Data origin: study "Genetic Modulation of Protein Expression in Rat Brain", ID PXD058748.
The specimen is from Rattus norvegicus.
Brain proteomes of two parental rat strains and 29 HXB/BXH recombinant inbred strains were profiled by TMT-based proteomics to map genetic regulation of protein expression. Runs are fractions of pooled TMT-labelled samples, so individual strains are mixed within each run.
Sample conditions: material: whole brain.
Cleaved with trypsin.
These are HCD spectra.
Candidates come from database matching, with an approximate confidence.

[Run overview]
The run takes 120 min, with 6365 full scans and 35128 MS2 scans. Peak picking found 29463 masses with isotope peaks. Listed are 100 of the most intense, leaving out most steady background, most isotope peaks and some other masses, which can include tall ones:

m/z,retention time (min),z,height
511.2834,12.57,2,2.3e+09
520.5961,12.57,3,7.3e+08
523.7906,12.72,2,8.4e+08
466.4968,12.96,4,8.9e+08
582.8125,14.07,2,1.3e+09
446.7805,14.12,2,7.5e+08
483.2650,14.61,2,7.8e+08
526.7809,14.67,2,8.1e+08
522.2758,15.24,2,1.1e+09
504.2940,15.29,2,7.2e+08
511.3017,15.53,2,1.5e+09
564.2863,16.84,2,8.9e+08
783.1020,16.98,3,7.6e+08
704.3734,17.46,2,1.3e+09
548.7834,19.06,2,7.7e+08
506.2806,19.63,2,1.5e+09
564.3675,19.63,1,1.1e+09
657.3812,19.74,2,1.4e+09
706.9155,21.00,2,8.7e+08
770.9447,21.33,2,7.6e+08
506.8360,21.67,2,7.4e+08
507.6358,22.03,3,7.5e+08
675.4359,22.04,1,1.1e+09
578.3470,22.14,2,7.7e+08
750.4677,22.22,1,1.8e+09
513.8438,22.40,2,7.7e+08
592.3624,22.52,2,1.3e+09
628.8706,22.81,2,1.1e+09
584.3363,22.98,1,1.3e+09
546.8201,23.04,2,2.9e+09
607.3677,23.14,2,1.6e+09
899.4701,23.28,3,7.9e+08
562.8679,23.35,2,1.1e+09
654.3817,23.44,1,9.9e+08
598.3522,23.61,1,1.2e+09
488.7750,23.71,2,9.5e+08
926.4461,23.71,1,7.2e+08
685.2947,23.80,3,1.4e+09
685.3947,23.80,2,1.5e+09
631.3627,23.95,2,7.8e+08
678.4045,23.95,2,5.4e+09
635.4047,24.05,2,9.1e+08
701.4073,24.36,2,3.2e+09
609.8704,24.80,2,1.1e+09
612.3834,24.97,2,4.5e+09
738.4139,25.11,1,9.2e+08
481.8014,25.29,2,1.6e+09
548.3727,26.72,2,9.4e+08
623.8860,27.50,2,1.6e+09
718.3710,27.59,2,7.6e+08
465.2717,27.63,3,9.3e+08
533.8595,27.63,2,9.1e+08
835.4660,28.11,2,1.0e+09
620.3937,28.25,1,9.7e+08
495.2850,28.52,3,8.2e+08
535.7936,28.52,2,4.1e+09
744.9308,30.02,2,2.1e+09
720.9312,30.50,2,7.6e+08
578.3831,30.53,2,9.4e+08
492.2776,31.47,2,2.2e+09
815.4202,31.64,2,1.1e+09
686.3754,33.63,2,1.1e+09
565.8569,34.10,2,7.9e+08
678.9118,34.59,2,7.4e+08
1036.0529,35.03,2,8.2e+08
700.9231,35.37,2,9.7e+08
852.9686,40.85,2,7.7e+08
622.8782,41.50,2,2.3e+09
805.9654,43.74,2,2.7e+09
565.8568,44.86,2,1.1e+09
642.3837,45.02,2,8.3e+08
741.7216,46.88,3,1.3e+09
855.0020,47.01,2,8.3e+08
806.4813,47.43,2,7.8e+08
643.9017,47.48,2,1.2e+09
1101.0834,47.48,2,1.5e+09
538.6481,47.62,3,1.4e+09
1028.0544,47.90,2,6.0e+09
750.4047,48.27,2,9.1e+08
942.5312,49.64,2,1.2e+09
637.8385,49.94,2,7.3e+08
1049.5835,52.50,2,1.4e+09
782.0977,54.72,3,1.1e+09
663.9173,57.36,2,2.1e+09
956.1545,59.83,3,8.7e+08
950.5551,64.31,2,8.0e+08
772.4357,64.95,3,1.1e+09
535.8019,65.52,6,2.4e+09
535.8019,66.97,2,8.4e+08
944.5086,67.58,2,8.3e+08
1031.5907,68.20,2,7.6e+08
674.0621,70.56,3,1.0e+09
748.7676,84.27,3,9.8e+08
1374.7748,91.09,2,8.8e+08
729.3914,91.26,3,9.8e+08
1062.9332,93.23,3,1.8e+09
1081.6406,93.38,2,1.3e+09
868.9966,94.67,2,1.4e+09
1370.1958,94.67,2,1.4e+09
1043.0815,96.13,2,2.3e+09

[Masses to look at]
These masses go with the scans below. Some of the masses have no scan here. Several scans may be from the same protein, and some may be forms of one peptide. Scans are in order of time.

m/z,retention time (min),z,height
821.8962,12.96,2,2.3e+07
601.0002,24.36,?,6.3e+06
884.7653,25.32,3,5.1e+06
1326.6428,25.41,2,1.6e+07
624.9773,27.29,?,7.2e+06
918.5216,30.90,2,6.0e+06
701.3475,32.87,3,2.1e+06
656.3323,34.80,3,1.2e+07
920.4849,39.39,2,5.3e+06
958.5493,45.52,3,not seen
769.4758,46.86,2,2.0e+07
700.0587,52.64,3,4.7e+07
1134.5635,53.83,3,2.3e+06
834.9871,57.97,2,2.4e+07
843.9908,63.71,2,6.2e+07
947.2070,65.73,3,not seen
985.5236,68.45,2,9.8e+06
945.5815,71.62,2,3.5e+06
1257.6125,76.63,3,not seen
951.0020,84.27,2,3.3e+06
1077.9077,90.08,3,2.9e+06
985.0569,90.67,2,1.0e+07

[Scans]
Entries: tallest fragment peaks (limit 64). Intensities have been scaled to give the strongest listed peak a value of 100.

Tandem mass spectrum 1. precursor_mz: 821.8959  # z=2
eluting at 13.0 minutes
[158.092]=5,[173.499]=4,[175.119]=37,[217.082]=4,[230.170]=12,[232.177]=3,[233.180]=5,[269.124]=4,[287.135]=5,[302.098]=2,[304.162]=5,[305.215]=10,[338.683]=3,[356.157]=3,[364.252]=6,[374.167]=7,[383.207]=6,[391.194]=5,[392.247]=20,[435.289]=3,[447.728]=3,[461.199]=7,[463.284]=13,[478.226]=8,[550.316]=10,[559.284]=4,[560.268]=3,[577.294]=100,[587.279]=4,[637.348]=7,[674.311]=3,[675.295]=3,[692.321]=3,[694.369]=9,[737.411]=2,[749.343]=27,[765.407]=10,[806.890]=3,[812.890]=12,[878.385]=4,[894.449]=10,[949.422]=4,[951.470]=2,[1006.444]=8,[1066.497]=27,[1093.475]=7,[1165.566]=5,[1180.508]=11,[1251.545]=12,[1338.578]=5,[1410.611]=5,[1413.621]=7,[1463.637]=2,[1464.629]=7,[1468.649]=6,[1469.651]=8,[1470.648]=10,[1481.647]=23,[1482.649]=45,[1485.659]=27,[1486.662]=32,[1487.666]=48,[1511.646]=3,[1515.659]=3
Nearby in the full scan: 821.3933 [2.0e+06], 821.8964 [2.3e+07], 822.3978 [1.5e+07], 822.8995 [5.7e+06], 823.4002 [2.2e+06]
Leading candidate: (tmtpro)-SASSGAEGDVSSER (secure, 99%)
Source protein: D-aminoacyl-tRNA deacylase (Dtd1, B0K014)
Ion assignments:
y1-NH3 158.092
y1 175.119
int SE 217.082
y2-NH3 287.135
int EGD 302.098
y2 304.162
cleaved tag 305.215
a1 364.252
y3-NH3 374.167
y3 391.194
b1 392.247
a2 435.289
y4-NH3 461.199
b2 463.284
y4 478.226
b3 550.316
y5-H2O 559.284
y5-NH3 560.268
y5 577.294
b4 637.348
y6-H2O 674.311
y6-NH3 675.295
y6 692.321
b5 694.369
a6 737.411
y7 749.343
b6 765.407
parent-H2O 2+ 812.890
y8 878.385
b7 894.449
y9 949.422
b8 951.470
y10 1006.444
b9 1066.497
y11 1093.475
b10 1165.566
y12 1180.508
y13 1251.545

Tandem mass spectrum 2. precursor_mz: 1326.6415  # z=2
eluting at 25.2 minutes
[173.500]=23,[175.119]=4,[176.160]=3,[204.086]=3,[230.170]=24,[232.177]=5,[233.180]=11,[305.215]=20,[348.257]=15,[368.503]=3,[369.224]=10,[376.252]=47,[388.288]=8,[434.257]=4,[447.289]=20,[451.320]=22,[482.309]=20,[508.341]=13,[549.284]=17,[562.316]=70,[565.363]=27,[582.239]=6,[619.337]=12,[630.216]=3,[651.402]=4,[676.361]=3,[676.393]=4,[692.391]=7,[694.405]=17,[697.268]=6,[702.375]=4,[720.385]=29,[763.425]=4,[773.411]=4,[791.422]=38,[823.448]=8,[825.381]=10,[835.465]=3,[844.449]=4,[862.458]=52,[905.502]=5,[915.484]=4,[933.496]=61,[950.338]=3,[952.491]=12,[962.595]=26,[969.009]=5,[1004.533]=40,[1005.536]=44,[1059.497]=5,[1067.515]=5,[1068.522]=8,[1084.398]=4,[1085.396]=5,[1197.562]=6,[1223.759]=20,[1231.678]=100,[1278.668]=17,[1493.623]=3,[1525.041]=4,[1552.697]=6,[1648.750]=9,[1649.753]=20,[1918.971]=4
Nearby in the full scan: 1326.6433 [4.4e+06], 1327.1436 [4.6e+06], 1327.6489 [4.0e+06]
Leading candidate: (tmtpro)-AADGTAAAAPPEEEDEEEGGK(tmtpro) (secure, 99%)
Source protein: FERM, ARHGEF and pleckstrin domain-containing protein 1 (Farp1, F1LYQ8)
Ion assignments:
cleaved tag 305.215
a1 348.257
b1 376.252
b2 447.289
y1 451.320
y2 508.341
b3 562.316
y3 565.363
int PPEEE 582.239
b4 619.337
y4-H2O 676.393
a5 692.391
y4 694.405
int PPEEED 697.268
b5-H2O 702.375
b5 720.385
a6 763.425
b6-H2O 773.411
b6 791.422
y5 823.448
b7-H2O 844.449
b7 862.458
a8 905.502
b8-H2O 915.484
b8 933.496
y6 952.491
b9 1004.533
b9 iso1 1005.536
y7 1067.515
y12 1648.750

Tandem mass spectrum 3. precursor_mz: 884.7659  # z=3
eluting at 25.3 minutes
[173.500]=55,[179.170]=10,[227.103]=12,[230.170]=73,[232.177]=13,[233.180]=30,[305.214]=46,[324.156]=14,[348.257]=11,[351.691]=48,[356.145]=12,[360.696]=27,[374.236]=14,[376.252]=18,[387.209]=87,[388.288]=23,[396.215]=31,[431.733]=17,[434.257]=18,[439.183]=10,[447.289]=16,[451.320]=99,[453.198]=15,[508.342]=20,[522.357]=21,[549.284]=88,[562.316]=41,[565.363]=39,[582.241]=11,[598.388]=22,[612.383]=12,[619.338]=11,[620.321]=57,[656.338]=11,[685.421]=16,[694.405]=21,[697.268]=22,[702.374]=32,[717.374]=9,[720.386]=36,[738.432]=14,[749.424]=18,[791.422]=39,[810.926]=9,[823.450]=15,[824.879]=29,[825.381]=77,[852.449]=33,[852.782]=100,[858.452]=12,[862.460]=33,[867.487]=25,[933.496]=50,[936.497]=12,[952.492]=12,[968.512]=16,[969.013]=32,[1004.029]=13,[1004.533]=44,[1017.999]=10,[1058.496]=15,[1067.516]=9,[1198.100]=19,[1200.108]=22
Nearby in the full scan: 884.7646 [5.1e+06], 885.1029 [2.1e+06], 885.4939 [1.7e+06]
Same neutral mass as scan 2, in a different charge state and at about the same time. Shared peaks include that scan's b9, y1, y2, y3, y4, y5, y6 and y7.
Leading candidate: (tmtpro)-AADGTAAAAPPEEEDEEEGGK(tmtpro) (secure, 99%)
Source protein: FERM, ARHGEF and pleckstrin domain-containing protein 1 (Farp1, F1LYQ8)
Ion assignments:
cleaved tag 305.214
int PPE 324.156
a1 348.257
int PEE 356.145
b1 376.252
b2 447.289
y1 451.320
int PPEE 453.198
y2 508.342
b3 562.316
y3 565.363
int PPEEE 582.241
b4 619.338
y4 694.405
int PPEEED 697.268
b5-H2O 702.374
b5 720.386
b6 791.422
y5 823.450
y12 2+ 824.879
b7 862.460
b8 933.496
y6 952.492
b9 1004.533
y7 1067.516

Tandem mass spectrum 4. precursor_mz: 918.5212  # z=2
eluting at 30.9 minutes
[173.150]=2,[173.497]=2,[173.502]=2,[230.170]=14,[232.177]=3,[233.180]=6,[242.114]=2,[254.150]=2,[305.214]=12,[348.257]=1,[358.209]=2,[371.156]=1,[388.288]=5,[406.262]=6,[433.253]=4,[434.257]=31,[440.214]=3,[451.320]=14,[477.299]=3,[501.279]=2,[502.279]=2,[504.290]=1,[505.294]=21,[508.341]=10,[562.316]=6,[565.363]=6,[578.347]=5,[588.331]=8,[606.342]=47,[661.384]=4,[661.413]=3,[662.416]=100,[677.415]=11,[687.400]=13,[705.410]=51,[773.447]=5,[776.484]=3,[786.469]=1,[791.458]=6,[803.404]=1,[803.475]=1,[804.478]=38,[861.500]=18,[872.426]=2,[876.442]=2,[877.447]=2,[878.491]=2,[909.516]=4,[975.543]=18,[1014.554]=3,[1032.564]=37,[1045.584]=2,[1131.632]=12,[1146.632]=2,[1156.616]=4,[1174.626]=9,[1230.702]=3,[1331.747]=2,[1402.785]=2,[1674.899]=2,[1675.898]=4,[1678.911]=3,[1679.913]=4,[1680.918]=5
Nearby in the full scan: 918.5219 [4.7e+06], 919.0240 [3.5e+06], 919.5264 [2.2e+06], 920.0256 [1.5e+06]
Leading candidate: (tmtpro)-EATVVGPSEPGGK(tmtpro) (secure, 99%)
Source protein: G patch domain containing 8 (Gpatch8, A0A8I6G8E6)
Ion assignments:
int GPS 242.114
int VGP 254.150
cleaved tag 305.214
int GPSE 371.156
a1 406.262
b1 434.257
y1 451.320
a2 477.299
b2 505.294
y2 508.341
y3 565.363
a3 578.347
b3-H2O 588.331
b3 606.342
y4 662.416
a4 677.415
b4-H2O 687.400
b4 705.410
y5-H2O 773.447
a5 776.484
b5-H2O 786.469
y5 791.458
b5 804.478
b6 861.500
y6 878.491
parent-H2O 2+ 909.516
y7 975.543
y8-H2O 1014.554
y8 1032.564
b8 1045.584
y9 1131.632
a9 1146.632
b9-H2O 1156.616
b9 1174.626
y10 1230.702
y11 1331.747
y12 1402.785

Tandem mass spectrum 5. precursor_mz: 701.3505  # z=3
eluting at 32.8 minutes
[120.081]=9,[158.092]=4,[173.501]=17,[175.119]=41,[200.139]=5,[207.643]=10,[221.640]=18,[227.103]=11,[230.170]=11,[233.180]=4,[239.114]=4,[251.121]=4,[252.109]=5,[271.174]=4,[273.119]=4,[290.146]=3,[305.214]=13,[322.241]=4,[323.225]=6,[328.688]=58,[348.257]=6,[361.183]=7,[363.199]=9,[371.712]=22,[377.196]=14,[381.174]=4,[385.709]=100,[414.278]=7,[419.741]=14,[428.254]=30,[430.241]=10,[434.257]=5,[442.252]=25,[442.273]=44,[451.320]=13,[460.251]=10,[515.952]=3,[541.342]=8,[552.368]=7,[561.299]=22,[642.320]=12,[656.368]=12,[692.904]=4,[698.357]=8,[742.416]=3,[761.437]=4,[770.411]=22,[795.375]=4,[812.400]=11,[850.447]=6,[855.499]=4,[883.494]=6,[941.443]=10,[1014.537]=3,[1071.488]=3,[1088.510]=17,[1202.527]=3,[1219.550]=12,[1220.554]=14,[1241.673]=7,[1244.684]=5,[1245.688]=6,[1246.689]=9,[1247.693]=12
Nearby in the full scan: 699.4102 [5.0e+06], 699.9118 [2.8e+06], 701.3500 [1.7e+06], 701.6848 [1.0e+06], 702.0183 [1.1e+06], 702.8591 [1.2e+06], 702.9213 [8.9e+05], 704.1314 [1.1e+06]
Leading candidate: (tmtpro)-HVDNIMFENHTVADR (secure, 99%)
Source protein: Nuclear protein localization protein 4 homolog (Nploc4, Q9ES54)
Ion assignments:
F immonium 120.081
y1-NH3 158.092
y1 175.119
b1 2+ 221.640
int HT 239.114
int NH 252.109
b2 2+ 271.174
y2-NH3 273.119
y2 290.146
cleaved tag 305.214
b3 2+ 328.688
y3 361.183
b4-NH3 2+ 377.196
b4 2+ 385.709
a1 414.278
b5 2+ 442.252
b1 442.273
y4 460.251
b2 541.342
y5 561.299
b3 656.368
y6 698.357
a4 742.416
b4 770.411
y7-NH3 795.375
y7 812.400
a5 855.499
b5 883.494
y8 941.443
b6 1014.537
y9-NH3 1071.488
y9 1088.510
y10-NH3 1202.527
y10 1219.550
y10 iso1 1220.554

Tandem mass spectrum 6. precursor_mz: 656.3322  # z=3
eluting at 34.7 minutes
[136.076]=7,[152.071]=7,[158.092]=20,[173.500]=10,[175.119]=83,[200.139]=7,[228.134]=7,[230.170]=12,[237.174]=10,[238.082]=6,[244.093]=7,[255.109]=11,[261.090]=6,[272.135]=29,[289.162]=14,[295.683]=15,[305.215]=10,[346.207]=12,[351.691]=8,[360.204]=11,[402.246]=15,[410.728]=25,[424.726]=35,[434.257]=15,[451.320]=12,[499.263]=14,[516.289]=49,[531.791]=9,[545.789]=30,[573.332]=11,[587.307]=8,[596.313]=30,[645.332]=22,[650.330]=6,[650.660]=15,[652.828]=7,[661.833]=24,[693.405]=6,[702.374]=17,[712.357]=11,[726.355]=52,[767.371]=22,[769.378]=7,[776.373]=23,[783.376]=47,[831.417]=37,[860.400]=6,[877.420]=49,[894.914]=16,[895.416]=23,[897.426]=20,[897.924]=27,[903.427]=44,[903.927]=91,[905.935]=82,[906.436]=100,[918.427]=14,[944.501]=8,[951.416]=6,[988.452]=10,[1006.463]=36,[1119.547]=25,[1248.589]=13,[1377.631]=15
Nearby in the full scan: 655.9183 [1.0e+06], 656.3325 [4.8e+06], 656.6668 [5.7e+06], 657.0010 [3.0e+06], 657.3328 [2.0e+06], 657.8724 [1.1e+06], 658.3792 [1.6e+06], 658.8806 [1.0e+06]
Leading candidate: (tmtpro)-EREEIETMENLNR (secure, 99%)
Source protein: Adenylate cyclase type 2 (Adcy2, P26769)
Ion assignments:
y1-NH3 158.092
y1 175.119
int NL-CO 200.139
int NL 228.134
int EN 244.093
int ME 261.090
y2-NH3 272.135
y2 289.162
b2 2+ 295.683
cleaved tag 305.215
b3-NH3 2+ 351.691
b3 2+ 360.204
y3 402.246
b4 2+ 424.726
b1 434.257
y4-NH3 499.263
y4 516.289
b6 2+ 545.789
b2-NH3 573.332
b7-H2O 2+ 587.307
b7 2+ 596.313
y5 645.332
parent-H2O 3+ 650.330
parent-NH3 3+ 650.660
b8-H2O 2+ 652.828
b8 2+ 661.833
b3-NH3 702.374
b9 2+ 726.355
y12 2+ 767.371
y6 776.373
b10 2+ 783.376
b4-NH3 831.417
y7-NH3 860.400
y7 877.420
b5-NH3 944.501
y8-H2O 988.452
y8 1006.463
y9 1119.547
y10 1248.589
y11 1377.631

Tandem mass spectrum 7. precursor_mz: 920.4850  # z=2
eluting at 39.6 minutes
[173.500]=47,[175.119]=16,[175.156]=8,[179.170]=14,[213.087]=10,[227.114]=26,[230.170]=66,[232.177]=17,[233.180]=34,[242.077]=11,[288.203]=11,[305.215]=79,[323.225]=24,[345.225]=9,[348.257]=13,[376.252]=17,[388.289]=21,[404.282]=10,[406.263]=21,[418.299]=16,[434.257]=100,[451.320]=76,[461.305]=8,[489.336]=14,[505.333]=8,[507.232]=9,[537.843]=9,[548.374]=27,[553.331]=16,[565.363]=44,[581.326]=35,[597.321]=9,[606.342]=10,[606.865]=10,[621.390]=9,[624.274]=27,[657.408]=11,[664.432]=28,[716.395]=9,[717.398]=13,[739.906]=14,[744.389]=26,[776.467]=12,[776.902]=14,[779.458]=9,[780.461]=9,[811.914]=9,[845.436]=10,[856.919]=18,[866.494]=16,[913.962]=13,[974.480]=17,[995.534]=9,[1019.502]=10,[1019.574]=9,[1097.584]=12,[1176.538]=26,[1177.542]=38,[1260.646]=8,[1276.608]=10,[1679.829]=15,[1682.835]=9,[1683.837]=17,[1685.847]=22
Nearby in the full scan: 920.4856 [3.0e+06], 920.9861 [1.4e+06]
Leading candidate: (tmtpro)-EFYTESDVNK(tmtpro) (secure, 99%)
Source protein: Adenylate cyclase type 2 (Adcy2, P26769)
Ion assignments:
cleaved tag 305.215
a1 406.263
b1 434.257
y1 451.320
a2 553.331
y2 565.363
b2 581.326
y3 664.432
a3 716.395
b3 744.389
y4 779.458
b4 845.436
y5 866.494
b5 974.480
y6 995.534
b7 1176.538

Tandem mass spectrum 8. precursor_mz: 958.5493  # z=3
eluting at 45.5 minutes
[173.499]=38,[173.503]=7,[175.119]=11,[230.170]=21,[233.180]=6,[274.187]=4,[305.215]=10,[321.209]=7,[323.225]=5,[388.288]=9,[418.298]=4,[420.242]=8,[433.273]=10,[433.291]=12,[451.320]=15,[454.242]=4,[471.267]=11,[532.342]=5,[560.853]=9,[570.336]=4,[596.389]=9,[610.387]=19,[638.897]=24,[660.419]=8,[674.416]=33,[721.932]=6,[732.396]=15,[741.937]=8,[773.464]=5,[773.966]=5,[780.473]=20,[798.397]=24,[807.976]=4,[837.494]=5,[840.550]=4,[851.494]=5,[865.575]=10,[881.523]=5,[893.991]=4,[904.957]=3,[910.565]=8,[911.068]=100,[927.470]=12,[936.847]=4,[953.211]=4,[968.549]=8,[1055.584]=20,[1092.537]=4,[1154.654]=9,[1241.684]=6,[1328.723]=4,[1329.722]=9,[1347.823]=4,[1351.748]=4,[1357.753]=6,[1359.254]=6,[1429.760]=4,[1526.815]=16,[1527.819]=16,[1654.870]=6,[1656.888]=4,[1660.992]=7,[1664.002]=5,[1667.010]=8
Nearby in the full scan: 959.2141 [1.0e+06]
Leading candidate: (tmtpro)-QK(tmtpro)PTGVGAPTSSVSSTPLVGPAAR (secure, 99%)
Source protein: Symplekin scaffold protein (Sympk, A0A0G2K1E5)
Ion assignments:
y1 175.119
cleaved tag 305.215
b1 433.273
b2 2+ 433.291
y5-NH3 454.242
y5 471.267
b4 2+ 532.342
b5 2+ 560.853
y6 570.336
b6 2+ 610.387
b7 2+ 638.897
b8 2+ 674.416
b10 2+ 773.464
b10 2+ iso1 773.966
y8 780.473
b11-H2O 2+ 807.976
b12-H2O 2+ 851.494
b2 865.575
y9 881.523
y10 968.549
y11 1055.584
y12 1154.654
y13 1241.684
y14 1328.723
b8 1347.823
y15 1429.760
y16 1526.815
y16 iso1 1527.819
y18 1654.870

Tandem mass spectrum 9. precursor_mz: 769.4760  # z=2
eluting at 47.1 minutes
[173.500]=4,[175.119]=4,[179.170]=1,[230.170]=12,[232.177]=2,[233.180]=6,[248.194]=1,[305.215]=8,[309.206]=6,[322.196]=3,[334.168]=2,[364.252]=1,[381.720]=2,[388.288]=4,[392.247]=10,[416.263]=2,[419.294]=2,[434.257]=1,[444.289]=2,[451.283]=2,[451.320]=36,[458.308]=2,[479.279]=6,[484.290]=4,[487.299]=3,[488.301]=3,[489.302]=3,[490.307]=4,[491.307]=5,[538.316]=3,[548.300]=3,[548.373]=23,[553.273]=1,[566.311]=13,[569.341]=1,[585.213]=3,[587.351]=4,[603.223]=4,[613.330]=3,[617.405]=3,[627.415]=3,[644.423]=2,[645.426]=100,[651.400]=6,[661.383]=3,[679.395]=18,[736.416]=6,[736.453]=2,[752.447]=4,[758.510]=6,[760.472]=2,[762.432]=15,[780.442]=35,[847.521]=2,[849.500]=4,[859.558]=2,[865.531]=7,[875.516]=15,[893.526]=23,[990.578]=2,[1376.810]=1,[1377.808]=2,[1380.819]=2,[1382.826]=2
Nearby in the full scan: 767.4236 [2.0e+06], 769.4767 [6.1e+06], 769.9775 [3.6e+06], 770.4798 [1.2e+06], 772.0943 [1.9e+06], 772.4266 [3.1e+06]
Leading candidate: (tmtpro)-SSSLTLPPK(tmtpro) (secure, 99%)
Source protein: Tripeptidyl-peptidase 2 (Tpp2, Q64560)
Ion assignments:
cleaved tag 305.215
a1 364.252
b1 392.247
a2 451.283
y1 451.320
b2 479.279
a3 538.316
b3-H2O 548.300
y2 548.373
b3 566.311
y3-H2O 627.415
y3 645.426
a4 651.400
b4-H2O 661.383
b4 679.395
a5 752.447
y4 758.510
parent-H2O 2+ 760.472
b5-H2O 762.432
b5 780.442
y5 859.558
a6 865.531
b6-H2O 875.516
b6 893.526
b7 990.578

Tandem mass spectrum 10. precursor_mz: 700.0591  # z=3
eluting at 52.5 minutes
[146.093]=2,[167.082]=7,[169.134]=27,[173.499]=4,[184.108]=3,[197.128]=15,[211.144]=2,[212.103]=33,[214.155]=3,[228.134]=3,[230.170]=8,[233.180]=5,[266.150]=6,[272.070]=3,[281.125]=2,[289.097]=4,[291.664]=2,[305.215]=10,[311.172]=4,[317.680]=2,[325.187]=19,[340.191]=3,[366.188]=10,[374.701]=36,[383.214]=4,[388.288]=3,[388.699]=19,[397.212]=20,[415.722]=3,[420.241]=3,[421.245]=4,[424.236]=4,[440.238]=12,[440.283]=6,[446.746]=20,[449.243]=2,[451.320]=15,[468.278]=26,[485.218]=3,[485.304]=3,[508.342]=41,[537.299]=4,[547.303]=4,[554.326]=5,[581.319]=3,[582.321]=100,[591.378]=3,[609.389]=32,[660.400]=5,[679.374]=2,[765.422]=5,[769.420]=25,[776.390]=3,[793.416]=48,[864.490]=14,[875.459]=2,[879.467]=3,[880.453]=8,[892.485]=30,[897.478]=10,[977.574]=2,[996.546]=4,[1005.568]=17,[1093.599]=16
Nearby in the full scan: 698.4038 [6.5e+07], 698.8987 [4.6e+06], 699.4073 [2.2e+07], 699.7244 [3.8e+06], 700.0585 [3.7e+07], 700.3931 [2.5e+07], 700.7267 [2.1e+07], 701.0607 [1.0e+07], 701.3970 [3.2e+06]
Leading candidate: (tmtpro)-YNPNVLPVQC(cam)TGK(tmtpro) (secure, 99%)
Source protein: Sodium/potassium-transporting ATPase subunit beta-1 (Atp1b1, P07340)
Ion assignments:
int PV-CO 169.134
int NP-CO 184.108
int PV 197.128
int LP 211.144
int NP 212.103
int VQ 228.134
int QC(cam) 289.097
cleaved tag 305.215
int PNV 311.172
int PVQ 325.187
y5-H2O 2+ 440.238
a1 440.283
y5 2+ 449.243
y1 451.320
b1 468.278
int PVQC(cam) 485.218
y2 508.342
y7 2+ 547.303
a2 554.326
b2 582.321
y3-H2O 591.378
y3 609.389
b3 679.374
a4 765.422
y4 769.420
b4-NH3 776.390
b4 793.416
a5 864.490
b5-NH3 875.459
y5-H2O 879.467
y5-NH3 880.453
b5 892.485
y5 897.478
a6 977.574
y6 996.546
b6 1005.568
y7 1093.599

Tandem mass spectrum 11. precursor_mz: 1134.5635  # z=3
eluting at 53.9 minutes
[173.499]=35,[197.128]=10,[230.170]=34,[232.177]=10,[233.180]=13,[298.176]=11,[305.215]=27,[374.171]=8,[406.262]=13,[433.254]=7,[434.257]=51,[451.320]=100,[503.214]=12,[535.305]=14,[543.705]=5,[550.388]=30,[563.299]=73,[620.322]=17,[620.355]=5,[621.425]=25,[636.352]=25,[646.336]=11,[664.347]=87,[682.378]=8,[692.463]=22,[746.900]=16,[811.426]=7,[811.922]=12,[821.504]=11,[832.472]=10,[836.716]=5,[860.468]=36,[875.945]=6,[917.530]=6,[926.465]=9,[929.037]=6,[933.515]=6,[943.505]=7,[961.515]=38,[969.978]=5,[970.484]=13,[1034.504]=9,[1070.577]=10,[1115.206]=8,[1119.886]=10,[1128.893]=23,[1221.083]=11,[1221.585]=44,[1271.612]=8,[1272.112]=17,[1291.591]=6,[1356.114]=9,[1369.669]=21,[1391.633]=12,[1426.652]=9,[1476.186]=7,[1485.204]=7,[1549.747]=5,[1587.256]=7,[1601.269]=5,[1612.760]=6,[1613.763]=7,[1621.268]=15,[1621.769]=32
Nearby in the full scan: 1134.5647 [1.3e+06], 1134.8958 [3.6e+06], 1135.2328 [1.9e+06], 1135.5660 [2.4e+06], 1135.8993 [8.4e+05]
Leading candidate: (tmtpro)-EETPVTPFEESTEEEREQEEAAVK(tmtpro) (secure, 99%)
Source protein: Sperm surface protein Sp17 (Spa17, A6KRK5)
Ion assignments:
int PV 197.128
int TPV 298.176
cleaved tag 305.215
int PFE 374.171
a1 406.262
b1 434.257
y1 451.320
int PFEE 503.214
a2 535.305
y2 550.388
b2 563.299
y3 621.425
a3 636.352
b3-H2O 646.336
b3 664.347
y9 2+ 682.378
y4 692.463
y10 2+ 746.900
y11 2+ 811.426
y11 2+ iso1 811.922
y5 821.504
a5 832.472
b5 860.468
y12 2+ 875.945
y13 2+ 926.465
y6-NH3 933.515
b6-H2O 943.505
b6 961.515
y14 2+ 969.978
y15 2+ 1034.504
parent-NH3 3+ 1128.893
y18 2+ 1221.083
y19 2+ 1271.612
y19 2+ iso1 1272.112
y21 2+ 1369.669
b22 2+ 1426.652
b23 2+ 1476.186

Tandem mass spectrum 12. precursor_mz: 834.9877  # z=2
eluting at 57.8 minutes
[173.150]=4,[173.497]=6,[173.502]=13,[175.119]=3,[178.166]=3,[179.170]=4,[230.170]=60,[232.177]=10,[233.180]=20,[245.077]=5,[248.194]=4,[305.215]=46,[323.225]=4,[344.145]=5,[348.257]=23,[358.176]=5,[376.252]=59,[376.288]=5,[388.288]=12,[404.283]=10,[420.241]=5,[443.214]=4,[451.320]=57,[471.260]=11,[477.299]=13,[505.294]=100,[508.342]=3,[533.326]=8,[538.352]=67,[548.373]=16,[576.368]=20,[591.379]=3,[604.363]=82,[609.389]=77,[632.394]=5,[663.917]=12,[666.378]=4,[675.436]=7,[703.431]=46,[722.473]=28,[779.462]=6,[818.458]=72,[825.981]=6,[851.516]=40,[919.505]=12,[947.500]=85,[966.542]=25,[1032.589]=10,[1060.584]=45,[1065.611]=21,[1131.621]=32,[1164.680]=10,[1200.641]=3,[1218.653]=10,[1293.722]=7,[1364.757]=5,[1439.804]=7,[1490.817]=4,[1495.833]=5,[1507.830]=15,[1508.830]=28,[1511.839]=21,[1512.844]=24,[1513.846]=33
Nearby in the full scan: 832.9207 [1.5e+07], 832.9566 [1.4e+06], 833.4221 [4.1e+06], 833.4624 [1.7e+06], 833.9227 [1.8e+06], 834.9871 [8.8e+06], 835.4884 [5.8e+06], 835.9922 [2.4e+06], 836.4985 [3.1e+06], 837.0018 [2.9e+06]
Leading candidate: (tmtpro)-AEVVDEIASK(tmtpro) (secure, 99%)
Source protein: Nuclear protein localization protein 4 homolog (Nploc4, Q9ES54)
Ion assignments:
int DE 245.077
cleaved tag 305.215
int VDE 344.145
a1 348.257
b1 376.252
int EVVD 443.214
y1 451.320
a2 477.299
b2 505.294
y2 538.352
a3 576.368
y3-H2O 591.379
b3 604.363
y3 609.389
a4 675.436
b4 703.431
y4 722.473
b5 818.458
parent-H2O 2+ 825.981
y5 851.516
a6 919.505
b6 947.500
y6 966.542
a7 1032.589
b7 1060.584
y7 1065.611
b8 1131.621
y8 1164.680
b9-H2O 1200.641
b9 1218.653
y9 1293.722

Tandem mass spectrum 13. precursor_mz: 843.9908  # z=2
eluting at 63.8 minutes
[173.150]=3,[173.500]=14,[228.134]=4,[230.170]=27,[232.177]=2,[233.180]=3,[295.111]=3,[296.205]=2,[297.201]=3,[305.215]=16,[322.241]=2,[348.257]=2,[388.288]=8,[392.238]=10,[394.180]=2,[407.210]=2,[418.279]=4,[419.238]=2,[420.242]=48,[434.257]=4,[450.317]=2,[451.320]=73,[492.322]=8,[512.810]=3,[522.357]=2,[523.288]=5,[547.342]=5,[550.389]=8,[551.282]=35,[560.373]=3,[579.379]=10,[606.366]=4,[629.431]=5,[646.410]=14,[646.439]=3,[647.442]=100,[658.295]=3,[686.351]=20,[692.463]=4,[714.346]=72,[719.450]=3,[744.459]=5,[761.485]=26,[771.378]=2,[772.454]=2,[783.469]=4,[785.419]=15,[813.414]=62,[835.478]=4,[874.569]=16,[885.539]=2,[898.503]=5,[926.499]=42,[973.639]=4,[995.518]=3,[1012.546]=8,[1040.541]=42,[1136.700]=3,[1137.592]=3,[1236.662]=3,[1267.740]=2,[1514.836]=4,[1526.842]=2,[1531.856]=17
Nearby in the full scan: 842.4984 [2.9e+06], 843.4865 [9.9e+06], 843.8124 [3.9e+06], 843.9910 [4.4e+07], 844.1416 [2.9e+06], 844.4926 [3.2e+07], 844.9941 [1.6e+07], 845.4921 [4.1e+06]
Leading candidate: (tmtpro)-DMLPSFLQK(tmtpro) (uncertain, 50%)
Source protein: Oxysterol-binding protein-related protein 1 (Osbpl1a, Q8K4M9), if the peptide is right
Ion assignments:
cleaved tag 305.215
b1 420.242
y1 451.320
a2 523.288
b2 551.282
y2 579.379
y3 692.463
parent-NH3 2+ 835.478
b6 995.518
y7 1136.700
b8 1236.662
y8 1267.740

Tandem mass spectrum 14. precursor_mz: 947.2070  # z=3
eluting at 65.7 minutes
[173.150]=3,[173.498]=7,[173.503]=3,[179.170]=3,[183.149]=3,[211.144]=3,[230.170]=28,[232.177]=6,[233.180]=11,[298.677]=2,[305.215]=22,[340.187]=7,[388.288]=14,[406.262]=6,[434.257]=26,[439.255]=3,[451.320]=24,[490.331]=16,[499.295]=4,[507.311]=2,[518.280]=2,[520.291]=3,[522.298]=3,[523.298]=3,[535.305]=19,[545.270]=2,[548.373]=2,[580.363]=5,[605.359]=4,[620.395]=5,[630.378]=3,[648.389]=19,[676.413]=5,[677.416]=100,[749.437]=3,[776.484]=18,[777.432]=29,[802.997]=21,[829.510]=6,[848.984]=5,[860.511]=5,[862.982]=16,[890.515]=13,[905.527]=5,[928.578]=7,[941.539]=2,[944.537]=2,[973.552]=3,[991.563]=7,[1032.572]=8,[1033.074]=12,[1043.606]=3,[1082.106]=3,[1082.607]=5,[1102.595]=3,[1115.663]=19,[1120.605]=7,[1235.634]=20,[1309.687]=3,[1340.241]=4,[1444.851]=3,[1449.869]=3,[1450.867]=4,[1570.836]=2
Leading candidate: (tmtpro)-ETIELTEDGK(tmtpro)PLEVPEK(tmtpro) (secure, 99%)
Source protein: Vesicular glutamate transporter 2 (Slc17a6, Q9JI12)
Ion assignments:
int PL-CO 183.149
int PL 211.144
cleaved tag 305.215
int PLE 340.187
a1 406.262
b1 434.257
int PLEV 439.255
y1 451.320
int GK(tmtpro) 490.331
a2 507.311
b2 535.305
y2 580.363
int DGK(tmtpro) 605.359
a3 620.395
b3-H2O 630.378
b3 648.389
y3 677.416
a4 749.437
y4 776.484
b4 777.432
y9 2+ 802.997
y10 2+ 860.511
b10 2+ 862.982
b5 890.515
y5 905.527
parent-NH3 3+ 941.539
b6-H2O 973.552
b6 991.563
b13 2+ 1032.572
b13 2+ iso1 1033.074
b14 2+ 1082.106
b14 2+ iso1 1082.607
b7-H2O 1102.595
y7 1115.663
b7 1120.605
b8 1235.634

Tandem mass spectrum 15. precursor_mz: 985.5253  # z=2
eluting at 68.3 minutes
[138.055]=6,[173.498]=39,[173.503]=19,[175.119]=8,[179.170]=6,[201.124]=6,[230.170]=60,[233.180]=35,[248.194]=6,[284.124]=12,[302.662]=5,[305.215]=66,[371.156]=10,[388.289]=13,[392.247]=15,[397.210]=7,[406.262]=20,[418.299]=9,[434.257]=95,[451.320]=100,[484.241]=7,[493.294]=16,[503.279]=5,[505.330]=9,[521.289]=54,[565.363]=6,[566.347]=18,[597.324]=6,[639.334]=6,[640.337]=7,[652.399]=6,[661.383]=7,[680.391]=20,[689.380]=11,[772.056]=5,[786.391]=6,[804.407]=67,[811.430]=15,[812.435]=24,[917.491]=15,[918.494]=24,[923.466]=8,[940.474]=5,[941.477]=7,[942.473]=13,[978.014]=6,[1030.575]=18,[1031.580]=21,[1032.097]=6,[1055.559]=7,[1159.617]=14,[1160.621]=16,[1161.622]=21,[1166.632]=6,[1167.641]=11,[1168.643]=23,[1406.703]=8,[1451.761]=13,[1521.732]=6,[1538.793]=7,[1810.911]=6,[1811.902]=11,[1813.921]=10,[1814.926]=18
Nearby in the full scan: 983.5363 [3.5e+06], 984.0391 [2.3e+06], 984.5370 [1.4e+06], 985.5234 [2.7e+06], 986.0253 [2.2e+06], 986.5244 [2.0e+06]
Leading candidate: (tmtpro)-ESPADLLEMNDK(tmtpro) (secure, 99%)
Source protein: Reticulon-3 (Rtn3, Q6RJR6)
Ion assignments:
int PAD 284.124
cleaved tag 305.215
int SPAD 371.156
int PADL 397.210
a1 406.262
b1 434.257
y1 451.320
a2 493.294
b2-H2O 503.279
b2 521.289
y2 566.347
int PADLLE 639.334
a4 661.383
y3 680.391
b4 689.380
b5-H2O 786.391
b5 804.407
y4 811.430
b6 917.491
y5 940.474
b7 1030.575
b7 iso1 1031.580
b8 1159.617
b8 iso1 1160.621
b8 iso2 1161.622
y7 1166.632

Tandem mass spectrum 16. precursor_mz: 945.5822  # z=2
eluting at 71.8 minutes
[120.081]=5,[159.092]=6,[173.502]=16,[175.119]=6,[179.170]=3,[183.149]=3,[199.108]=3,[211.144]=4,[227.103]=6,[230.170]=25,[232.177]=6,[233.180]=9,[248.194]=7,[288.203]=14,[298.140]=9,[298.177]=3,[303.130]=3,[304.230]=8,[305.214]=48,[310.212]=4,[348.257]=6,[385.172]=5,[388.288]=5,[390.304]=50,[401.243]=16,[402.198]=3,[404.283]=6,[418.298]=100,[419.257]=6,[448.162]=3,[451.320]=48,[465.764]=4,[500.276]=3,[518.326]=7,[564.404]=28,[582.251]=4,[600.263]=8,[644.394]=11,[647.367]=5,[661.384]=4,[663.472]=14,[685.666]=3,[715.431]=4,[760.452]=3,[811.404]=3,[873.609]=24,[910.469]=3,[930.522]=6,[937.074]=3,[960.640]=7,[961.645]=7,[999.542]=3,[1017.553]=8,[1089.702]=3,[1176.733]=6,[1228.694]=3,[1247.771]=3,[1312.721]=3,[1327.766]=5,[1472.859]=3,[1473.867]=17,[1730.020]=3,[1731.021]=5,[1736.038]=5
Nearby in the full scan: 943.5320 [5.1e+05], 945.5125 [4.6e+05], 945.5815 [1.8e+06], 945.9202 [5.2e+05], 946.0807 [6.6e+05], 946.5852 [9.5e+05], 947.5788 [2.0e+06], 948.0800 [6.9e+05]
Leading candidate: (tmtpro)-LPEASQSPLVLK(tmtpro) (secure, 99%)
Source protein: Metastasis-associated protein MTA1 (Mta1, Q62599)
Ion assignments:
int PL-CO 183.149
int PE-CO 199.108
int PL 211.144
int PE 227.103
int PEA 298.140
int SPL 298.177
int SQS 303.130
cleaved tag 305.214
int PLV 310.212
int PEAS 385.172
a1 390.304
b1 418.298
y1 451.320
y2 564.404
int PEASQS 600.263
b3 644.394
y3 663.472
b4 715.431
y5 873.609
b6 930.522
parent-NH3 2+ 937.074
y6 960.640
y6 iso1 961.645
b7-H2O 999.542
b7 1017.553
y11 1472.859

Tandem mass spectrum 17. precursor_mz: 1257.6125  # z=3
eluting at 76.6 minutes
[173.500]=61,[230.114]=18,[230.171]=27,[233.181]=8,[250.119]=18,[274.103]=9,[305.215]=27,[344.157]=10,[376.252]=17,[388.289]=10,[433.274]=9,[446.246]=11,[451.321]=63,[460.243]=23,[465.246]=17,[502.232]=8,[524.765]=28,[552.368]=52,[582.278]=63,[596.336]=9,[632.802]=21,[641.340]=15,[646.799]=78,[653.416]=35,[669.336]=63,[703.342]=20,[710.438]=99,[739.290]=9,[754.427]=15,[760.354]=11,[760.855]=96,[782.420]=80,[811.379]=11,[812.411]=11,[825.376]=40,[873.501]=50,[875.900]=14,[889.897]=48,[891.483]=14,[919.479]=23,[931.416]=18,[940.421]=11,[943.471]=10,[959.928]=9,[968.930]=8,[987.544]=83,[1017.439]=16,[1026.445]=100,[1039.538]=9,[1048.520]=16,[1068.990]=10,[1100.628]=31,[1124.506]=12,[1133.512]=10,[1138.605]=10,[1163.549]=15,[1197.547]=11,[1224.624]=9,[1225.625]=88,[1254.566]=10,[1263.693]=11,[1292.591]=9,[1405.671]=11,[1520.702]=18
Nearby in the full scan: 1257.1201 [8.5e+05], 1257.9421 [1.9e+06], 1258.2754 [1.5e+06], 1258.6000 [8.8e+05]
Leading candidate: (tmtpro)-C(cam)GFIHEDELDEETGDITQNYINYGTTK(tmtpro) (probable, 90%)
Source protein: Vesicular glutamate transporter 2 (Slc17a6, Q9JI12)
Ion assignments:
int TQ 230.114
int TGD 274.103
cleaved tag 305.215
int TQN 344.157
y1 451.321
b5 2+ 460.243
b1 465.246
b6 2+ 524.765
y2 552.368
b7 2+ 582.278
a3 641.340
b8 2+ 646.799
y3 653.416
b3 669.336
b9 2+ 703.342
y4 710.438
a4 754.427
b10 2+ 760.855
b4 782.420
b11 2+ 825.376
y5 873.501
b12 2+ 889.897
a5 891.483
b5 919.479
b13-H2O 2+ 931.416
b13 2+ 940.421
b14-H2O 2+ 959.928
b14 2+ 968.930
y6 987.544
b15-H2O 2+ 1017.439
b15 2+ 1026.445
b6 1048.520
y7 1100.628
b17-H2O 2+ 1124.506
b17 2+ 1133.512
b7 1163.549
b18 2+ 1197.547
b19 2+ 1254.566
y8 1263.693
b8 1292.591
b9 1405.671
b10 1520.702
Looks chimeric with: (tmtpro)-AGYTDQVVIGM(ox)DVAASEFYR (2+, m/z 1256.63): b2 433.274, b3 596.336, b5 812.411, b7 1039.538, b8 1138.605

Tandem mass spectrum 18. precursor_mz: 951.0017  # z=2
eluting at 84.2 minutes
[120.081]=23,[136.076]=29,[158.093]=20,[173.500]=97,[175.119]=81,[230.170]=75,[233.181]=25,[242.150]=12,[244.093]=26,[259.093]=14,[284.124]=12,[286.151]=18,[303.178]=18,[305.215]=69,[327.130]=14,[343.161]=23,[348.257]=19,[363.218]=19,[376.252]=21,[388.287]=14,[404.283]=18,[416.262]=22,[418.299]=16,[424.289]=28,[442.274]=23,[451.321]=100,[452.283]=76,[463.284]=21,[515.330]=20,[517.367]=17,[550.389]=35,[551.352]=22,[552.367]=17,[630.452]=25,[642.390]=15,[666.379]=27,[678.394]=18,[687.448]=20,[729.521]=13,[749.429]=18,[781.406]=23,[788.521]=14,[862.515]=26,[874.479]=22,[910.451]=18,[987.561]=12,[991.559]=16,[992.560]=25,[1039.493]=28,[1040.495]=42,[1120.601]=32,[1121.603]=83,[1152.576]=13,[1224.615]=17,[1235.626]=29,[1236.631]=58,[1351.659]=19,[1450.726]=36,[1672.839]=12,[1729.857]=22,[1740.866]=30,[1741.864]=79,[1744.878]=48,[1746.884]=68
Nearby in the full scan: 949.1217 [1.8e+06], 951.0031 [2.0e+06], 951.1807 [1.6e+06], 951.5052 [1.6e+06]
Leading candidate: (tmtpro)-FVDDEELAYVIQR (secure, 99%)
Source protein: Ubiquinone biosynthesis protein COQ4 homolog, mitochondrial (Coq4, Q4FZU1)
Ion assignments:
F immonium 120.081
Y immonium 136.076
y1-NH3 158.093
y1 175.119
y2-NH3 286.151
y2 303.178
cleaved tag 305.215
y3 416.262
a1 424.289
b1 452.283
y4 515.330
b2 551.352
b3 666.379
y5 678.394
y6 749.429
b4 781.406
y7 862.515
b5 910.451
y8 991.559
b6 1039.493
y9 1120.601
b7 1152.576
y10 1235.626

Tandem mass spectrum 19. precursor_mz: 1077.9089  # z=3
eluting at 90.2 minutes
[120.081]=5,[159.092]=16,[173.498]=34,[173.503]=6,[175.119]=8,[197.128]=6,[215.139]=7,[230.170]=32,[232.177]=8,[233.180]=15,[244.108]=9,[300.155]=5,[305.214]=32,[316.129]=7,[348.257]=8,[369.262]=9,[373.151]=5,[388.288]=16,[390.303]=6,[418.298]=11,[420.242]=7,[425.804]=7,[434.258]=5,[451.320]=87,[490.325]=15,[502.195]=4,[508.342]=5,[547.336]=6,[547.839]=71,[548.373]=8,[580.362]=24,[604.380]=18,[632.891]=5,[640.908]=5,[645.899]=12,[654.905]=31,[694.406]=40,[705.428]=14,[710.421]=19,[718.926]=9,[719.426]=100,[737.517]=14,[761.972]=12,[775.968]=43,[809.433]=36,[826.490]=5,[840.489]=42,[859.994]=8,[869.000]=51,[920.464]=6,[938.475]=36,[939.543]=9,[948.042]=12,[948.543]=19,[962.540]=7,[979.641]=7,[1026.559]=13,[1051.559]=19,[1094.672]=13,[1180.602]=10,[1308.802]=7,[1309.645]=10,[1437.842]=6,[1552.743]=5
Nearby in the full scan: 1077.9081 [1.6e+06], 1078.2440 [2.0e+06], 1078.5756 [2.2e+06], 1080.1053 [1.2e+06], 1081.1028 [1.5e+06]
Leading candidate: (tmtpro)-K(tmtpro)IEDLTELEGWEELEDNEK(tmtpro) (secure, 99%)
Source protein: DNA ligase (Lig3, A6HHE1)
Ion assignments:
W immonium 159.092
int LT-H2O 197.128
int LT 215.139
int GW 244.108
int LEG 300.155
cleaved tag 305.214
int WE 316.129
b1 2+ 369.262
int EGW 373.151
b2 2+ 425.804
y1 451.320
b3 2+ 490.325
int EGWE 502.195
b4 2+ 547.839
y2 580.362
b5 2+ 604.380
b6-H2O 2+ 645.899
b6 2+ 654.905
y3 694.406
b7-H2O 2+ 710.421
b7 2+ 719.426
b1 737.517
b8 2+ 775.968
y4 809.433
b9 2+ 840.489
b10-H2O 2+ 859.994
b10 2+ 869.000
y5-H2O 920.464
y5 938.475
b3 979.641
b12 2+ 1026.559
y6 1051.559
b4 1094.672
y7 1180.602
b6 1308.802
y8 1309.645
b7 1437.842
y10 1552.743

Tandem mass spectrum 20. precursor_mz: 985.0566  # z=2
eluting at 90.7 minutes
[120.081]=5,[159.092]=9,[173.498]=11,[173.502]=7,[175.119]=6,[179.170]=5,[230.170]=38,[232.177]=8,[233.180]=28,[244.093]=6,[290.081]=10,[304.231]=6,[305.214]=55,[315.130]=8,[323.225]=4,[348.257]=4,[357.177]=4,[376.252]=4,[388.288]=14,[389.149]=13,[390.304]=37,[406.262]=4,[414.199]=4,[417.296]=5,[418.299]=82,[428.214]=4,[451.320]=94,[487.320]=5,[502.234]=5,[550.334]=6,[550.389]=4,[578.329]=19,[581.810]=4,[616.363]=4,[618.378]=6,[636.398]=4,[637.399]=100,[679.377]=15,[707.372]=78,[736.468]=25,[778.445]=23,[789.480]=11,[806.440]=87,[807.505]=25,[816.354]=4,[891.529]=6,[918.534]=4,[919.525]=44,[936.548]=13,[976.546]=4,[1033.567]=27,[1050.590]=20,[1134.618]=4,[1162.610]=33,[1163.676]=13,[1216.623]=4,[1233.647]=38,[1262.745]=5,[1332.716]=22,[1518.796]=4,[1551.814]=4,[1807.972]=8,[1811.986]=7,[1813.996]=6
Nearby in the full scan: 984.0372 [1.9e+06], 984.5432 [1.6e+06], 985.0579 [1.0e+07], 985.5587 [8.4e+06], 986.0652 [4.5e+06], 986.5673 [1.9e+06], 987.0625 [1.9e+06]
Leading candidate: (tmtpro)-IC(cam)EVINEAVWK(tmtpro) (secure, 99%)
Source protein: Tripeptidyl-peptidase 2 (Tpp2, Q64560)
Ion assignments:
W immonium 159.092
int NE 244.093
int C(cam)E 290.081
cleaved tag 305.214
int NEA 315.130
int INE 357.177
int C(cam)EV 389.149
a1 390.304
int NEAV 414.199
b1 418.299
int INEA 428.214
y1 451.320
int C(cam)EVI 502.234
a2 550.334
b2 578.329
y2 637.399
a3 679.377
b3 707.372
y3 736.468
a4 778.445
b4 806.440
y4 807.505
a5 891.529
y5-H2O 918.534
b5 919.525
y5 936.548
parent-NH3 2+ 976.546
b6 1033.567
y6 1050.590
a7 1134.618
b7 1162.610
y7 1163.676
b8-NH3 1216.623
b8 1233.647
y8 1262.745
b9 1332.716
b10 1518.796
y10 1551.814

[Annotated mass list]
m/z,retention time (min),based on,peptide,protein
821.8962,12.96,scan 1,(tmtpro)-SASSGAEGDVSSER,Dtd1
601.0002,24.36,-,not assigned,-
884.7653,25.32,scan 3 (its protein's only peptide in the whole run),(tmtpro)-AADGTAAAAPPEEEDEEEGGK(tmtpro),Farp1 (rests on one peptide)
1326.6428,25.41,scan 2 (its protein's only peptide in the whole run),(tmtpro)-AADGTAAAAPPEEEDEEEGGK(tmtpro),Farp1 (rests on one peptide)
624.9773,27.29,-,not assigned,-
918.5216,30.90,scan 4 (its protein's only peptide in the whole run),(tmtpro)-EATVVGPSEPGGK(tmtpro),Gpatch8 (rests on one peptide)
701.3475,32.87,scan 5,(tmtpro)-HVDNIMFENHTVADR,Nploc4
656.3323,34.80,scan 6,(tmtpro)-EREEIETMENLNR,Adcy2
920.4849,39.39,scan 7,(tmtpro)-EFYTESDVNK(tmtpro),Adcy2
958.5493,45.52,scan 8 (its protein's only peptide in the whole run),(tmtpro)-QK(tmtpro)PTGVGAPTSSVSSTPLVGPAAR,Sympk (rests on one peptide)
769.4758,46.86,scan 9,(tmtpro)-SSSLTLPPK(tmtpro),Tpp2
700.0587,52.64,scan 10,(tmtpro)-YNPNVLPVQC(cam)TGK(tmtpro),Atp1b1
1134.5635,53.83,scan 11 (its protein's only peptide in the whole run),(tmtpro)-EETPVTPFEESTEEEREQEEAAVK(tmtpro),Spa17 (rests on one peptide)
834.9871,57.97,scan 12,(tmtpro)-AEVVDEIASK(tmtpro),Nploc4
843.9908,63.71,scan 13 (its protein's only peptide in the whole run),(tmtpro)-DMLPSFLQK(tmtpro) (only a guess),"Osbpl1a, if the peptide is right (rests on one peptide)"
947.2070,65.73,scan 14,(tmtpro)-ETIELTEDGK(tmtpro)PLEVPEK(tmtpro),Slc17a6
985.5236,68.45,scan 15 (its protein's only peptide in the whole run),(tmtpro)-ESPADLLEMNDK(tmtpro),Rtn3 (rests on one peptide)
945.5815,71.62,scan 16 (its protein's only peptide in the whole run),(tmtpro)-LPEASQSPLVLK(tmtpro),Mta1 (rests on one peptide)
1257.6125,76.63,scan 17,(tmtpro)-C(cam)GFIHEDELDEETGDITQNYINYGTTK(tmtpro),Slc17a6
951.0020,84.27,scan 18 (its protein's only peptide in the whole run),(tmtpro)-FVDDEELAYVIQR,Coq4 (rests on one peptide)
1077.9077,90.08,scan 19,(tmtpro)-K(tmtpro)IEDLTELEGWEELEDNEK(tmtpro),Lig3
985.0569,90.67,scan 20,(tmtpro)-IC(cam)EVINEAVWK(tmtpro),Tpp2

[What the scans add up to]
- Scans 5 and 12: 2 peptides of Nuclear protein localization protein 4 homolog (Nploc4, Q9ES54). These scans cover residues 222-236 and 293-302 of its 608 residues.
- Scans 6 and 7: 2 peptides of Adenylate cyclase type 2 (Adcy2, P26769). These scans cover residues 840-852 and 897-906 of its 1090 residues.
- Scans 9 and 20: 2 peptides of Tripeptidyl-peptidase 2 (Tpp2, Q64560). These scans cover residues 341-351 and 936-944 of its 1249 residues.
- Scans 14 and 17: 2 peptides of Vesicular glutamate transporter 2 (Slc17a6, Q9JI12). These scans cover residues 39-55 and 516-542 of its 582 residues.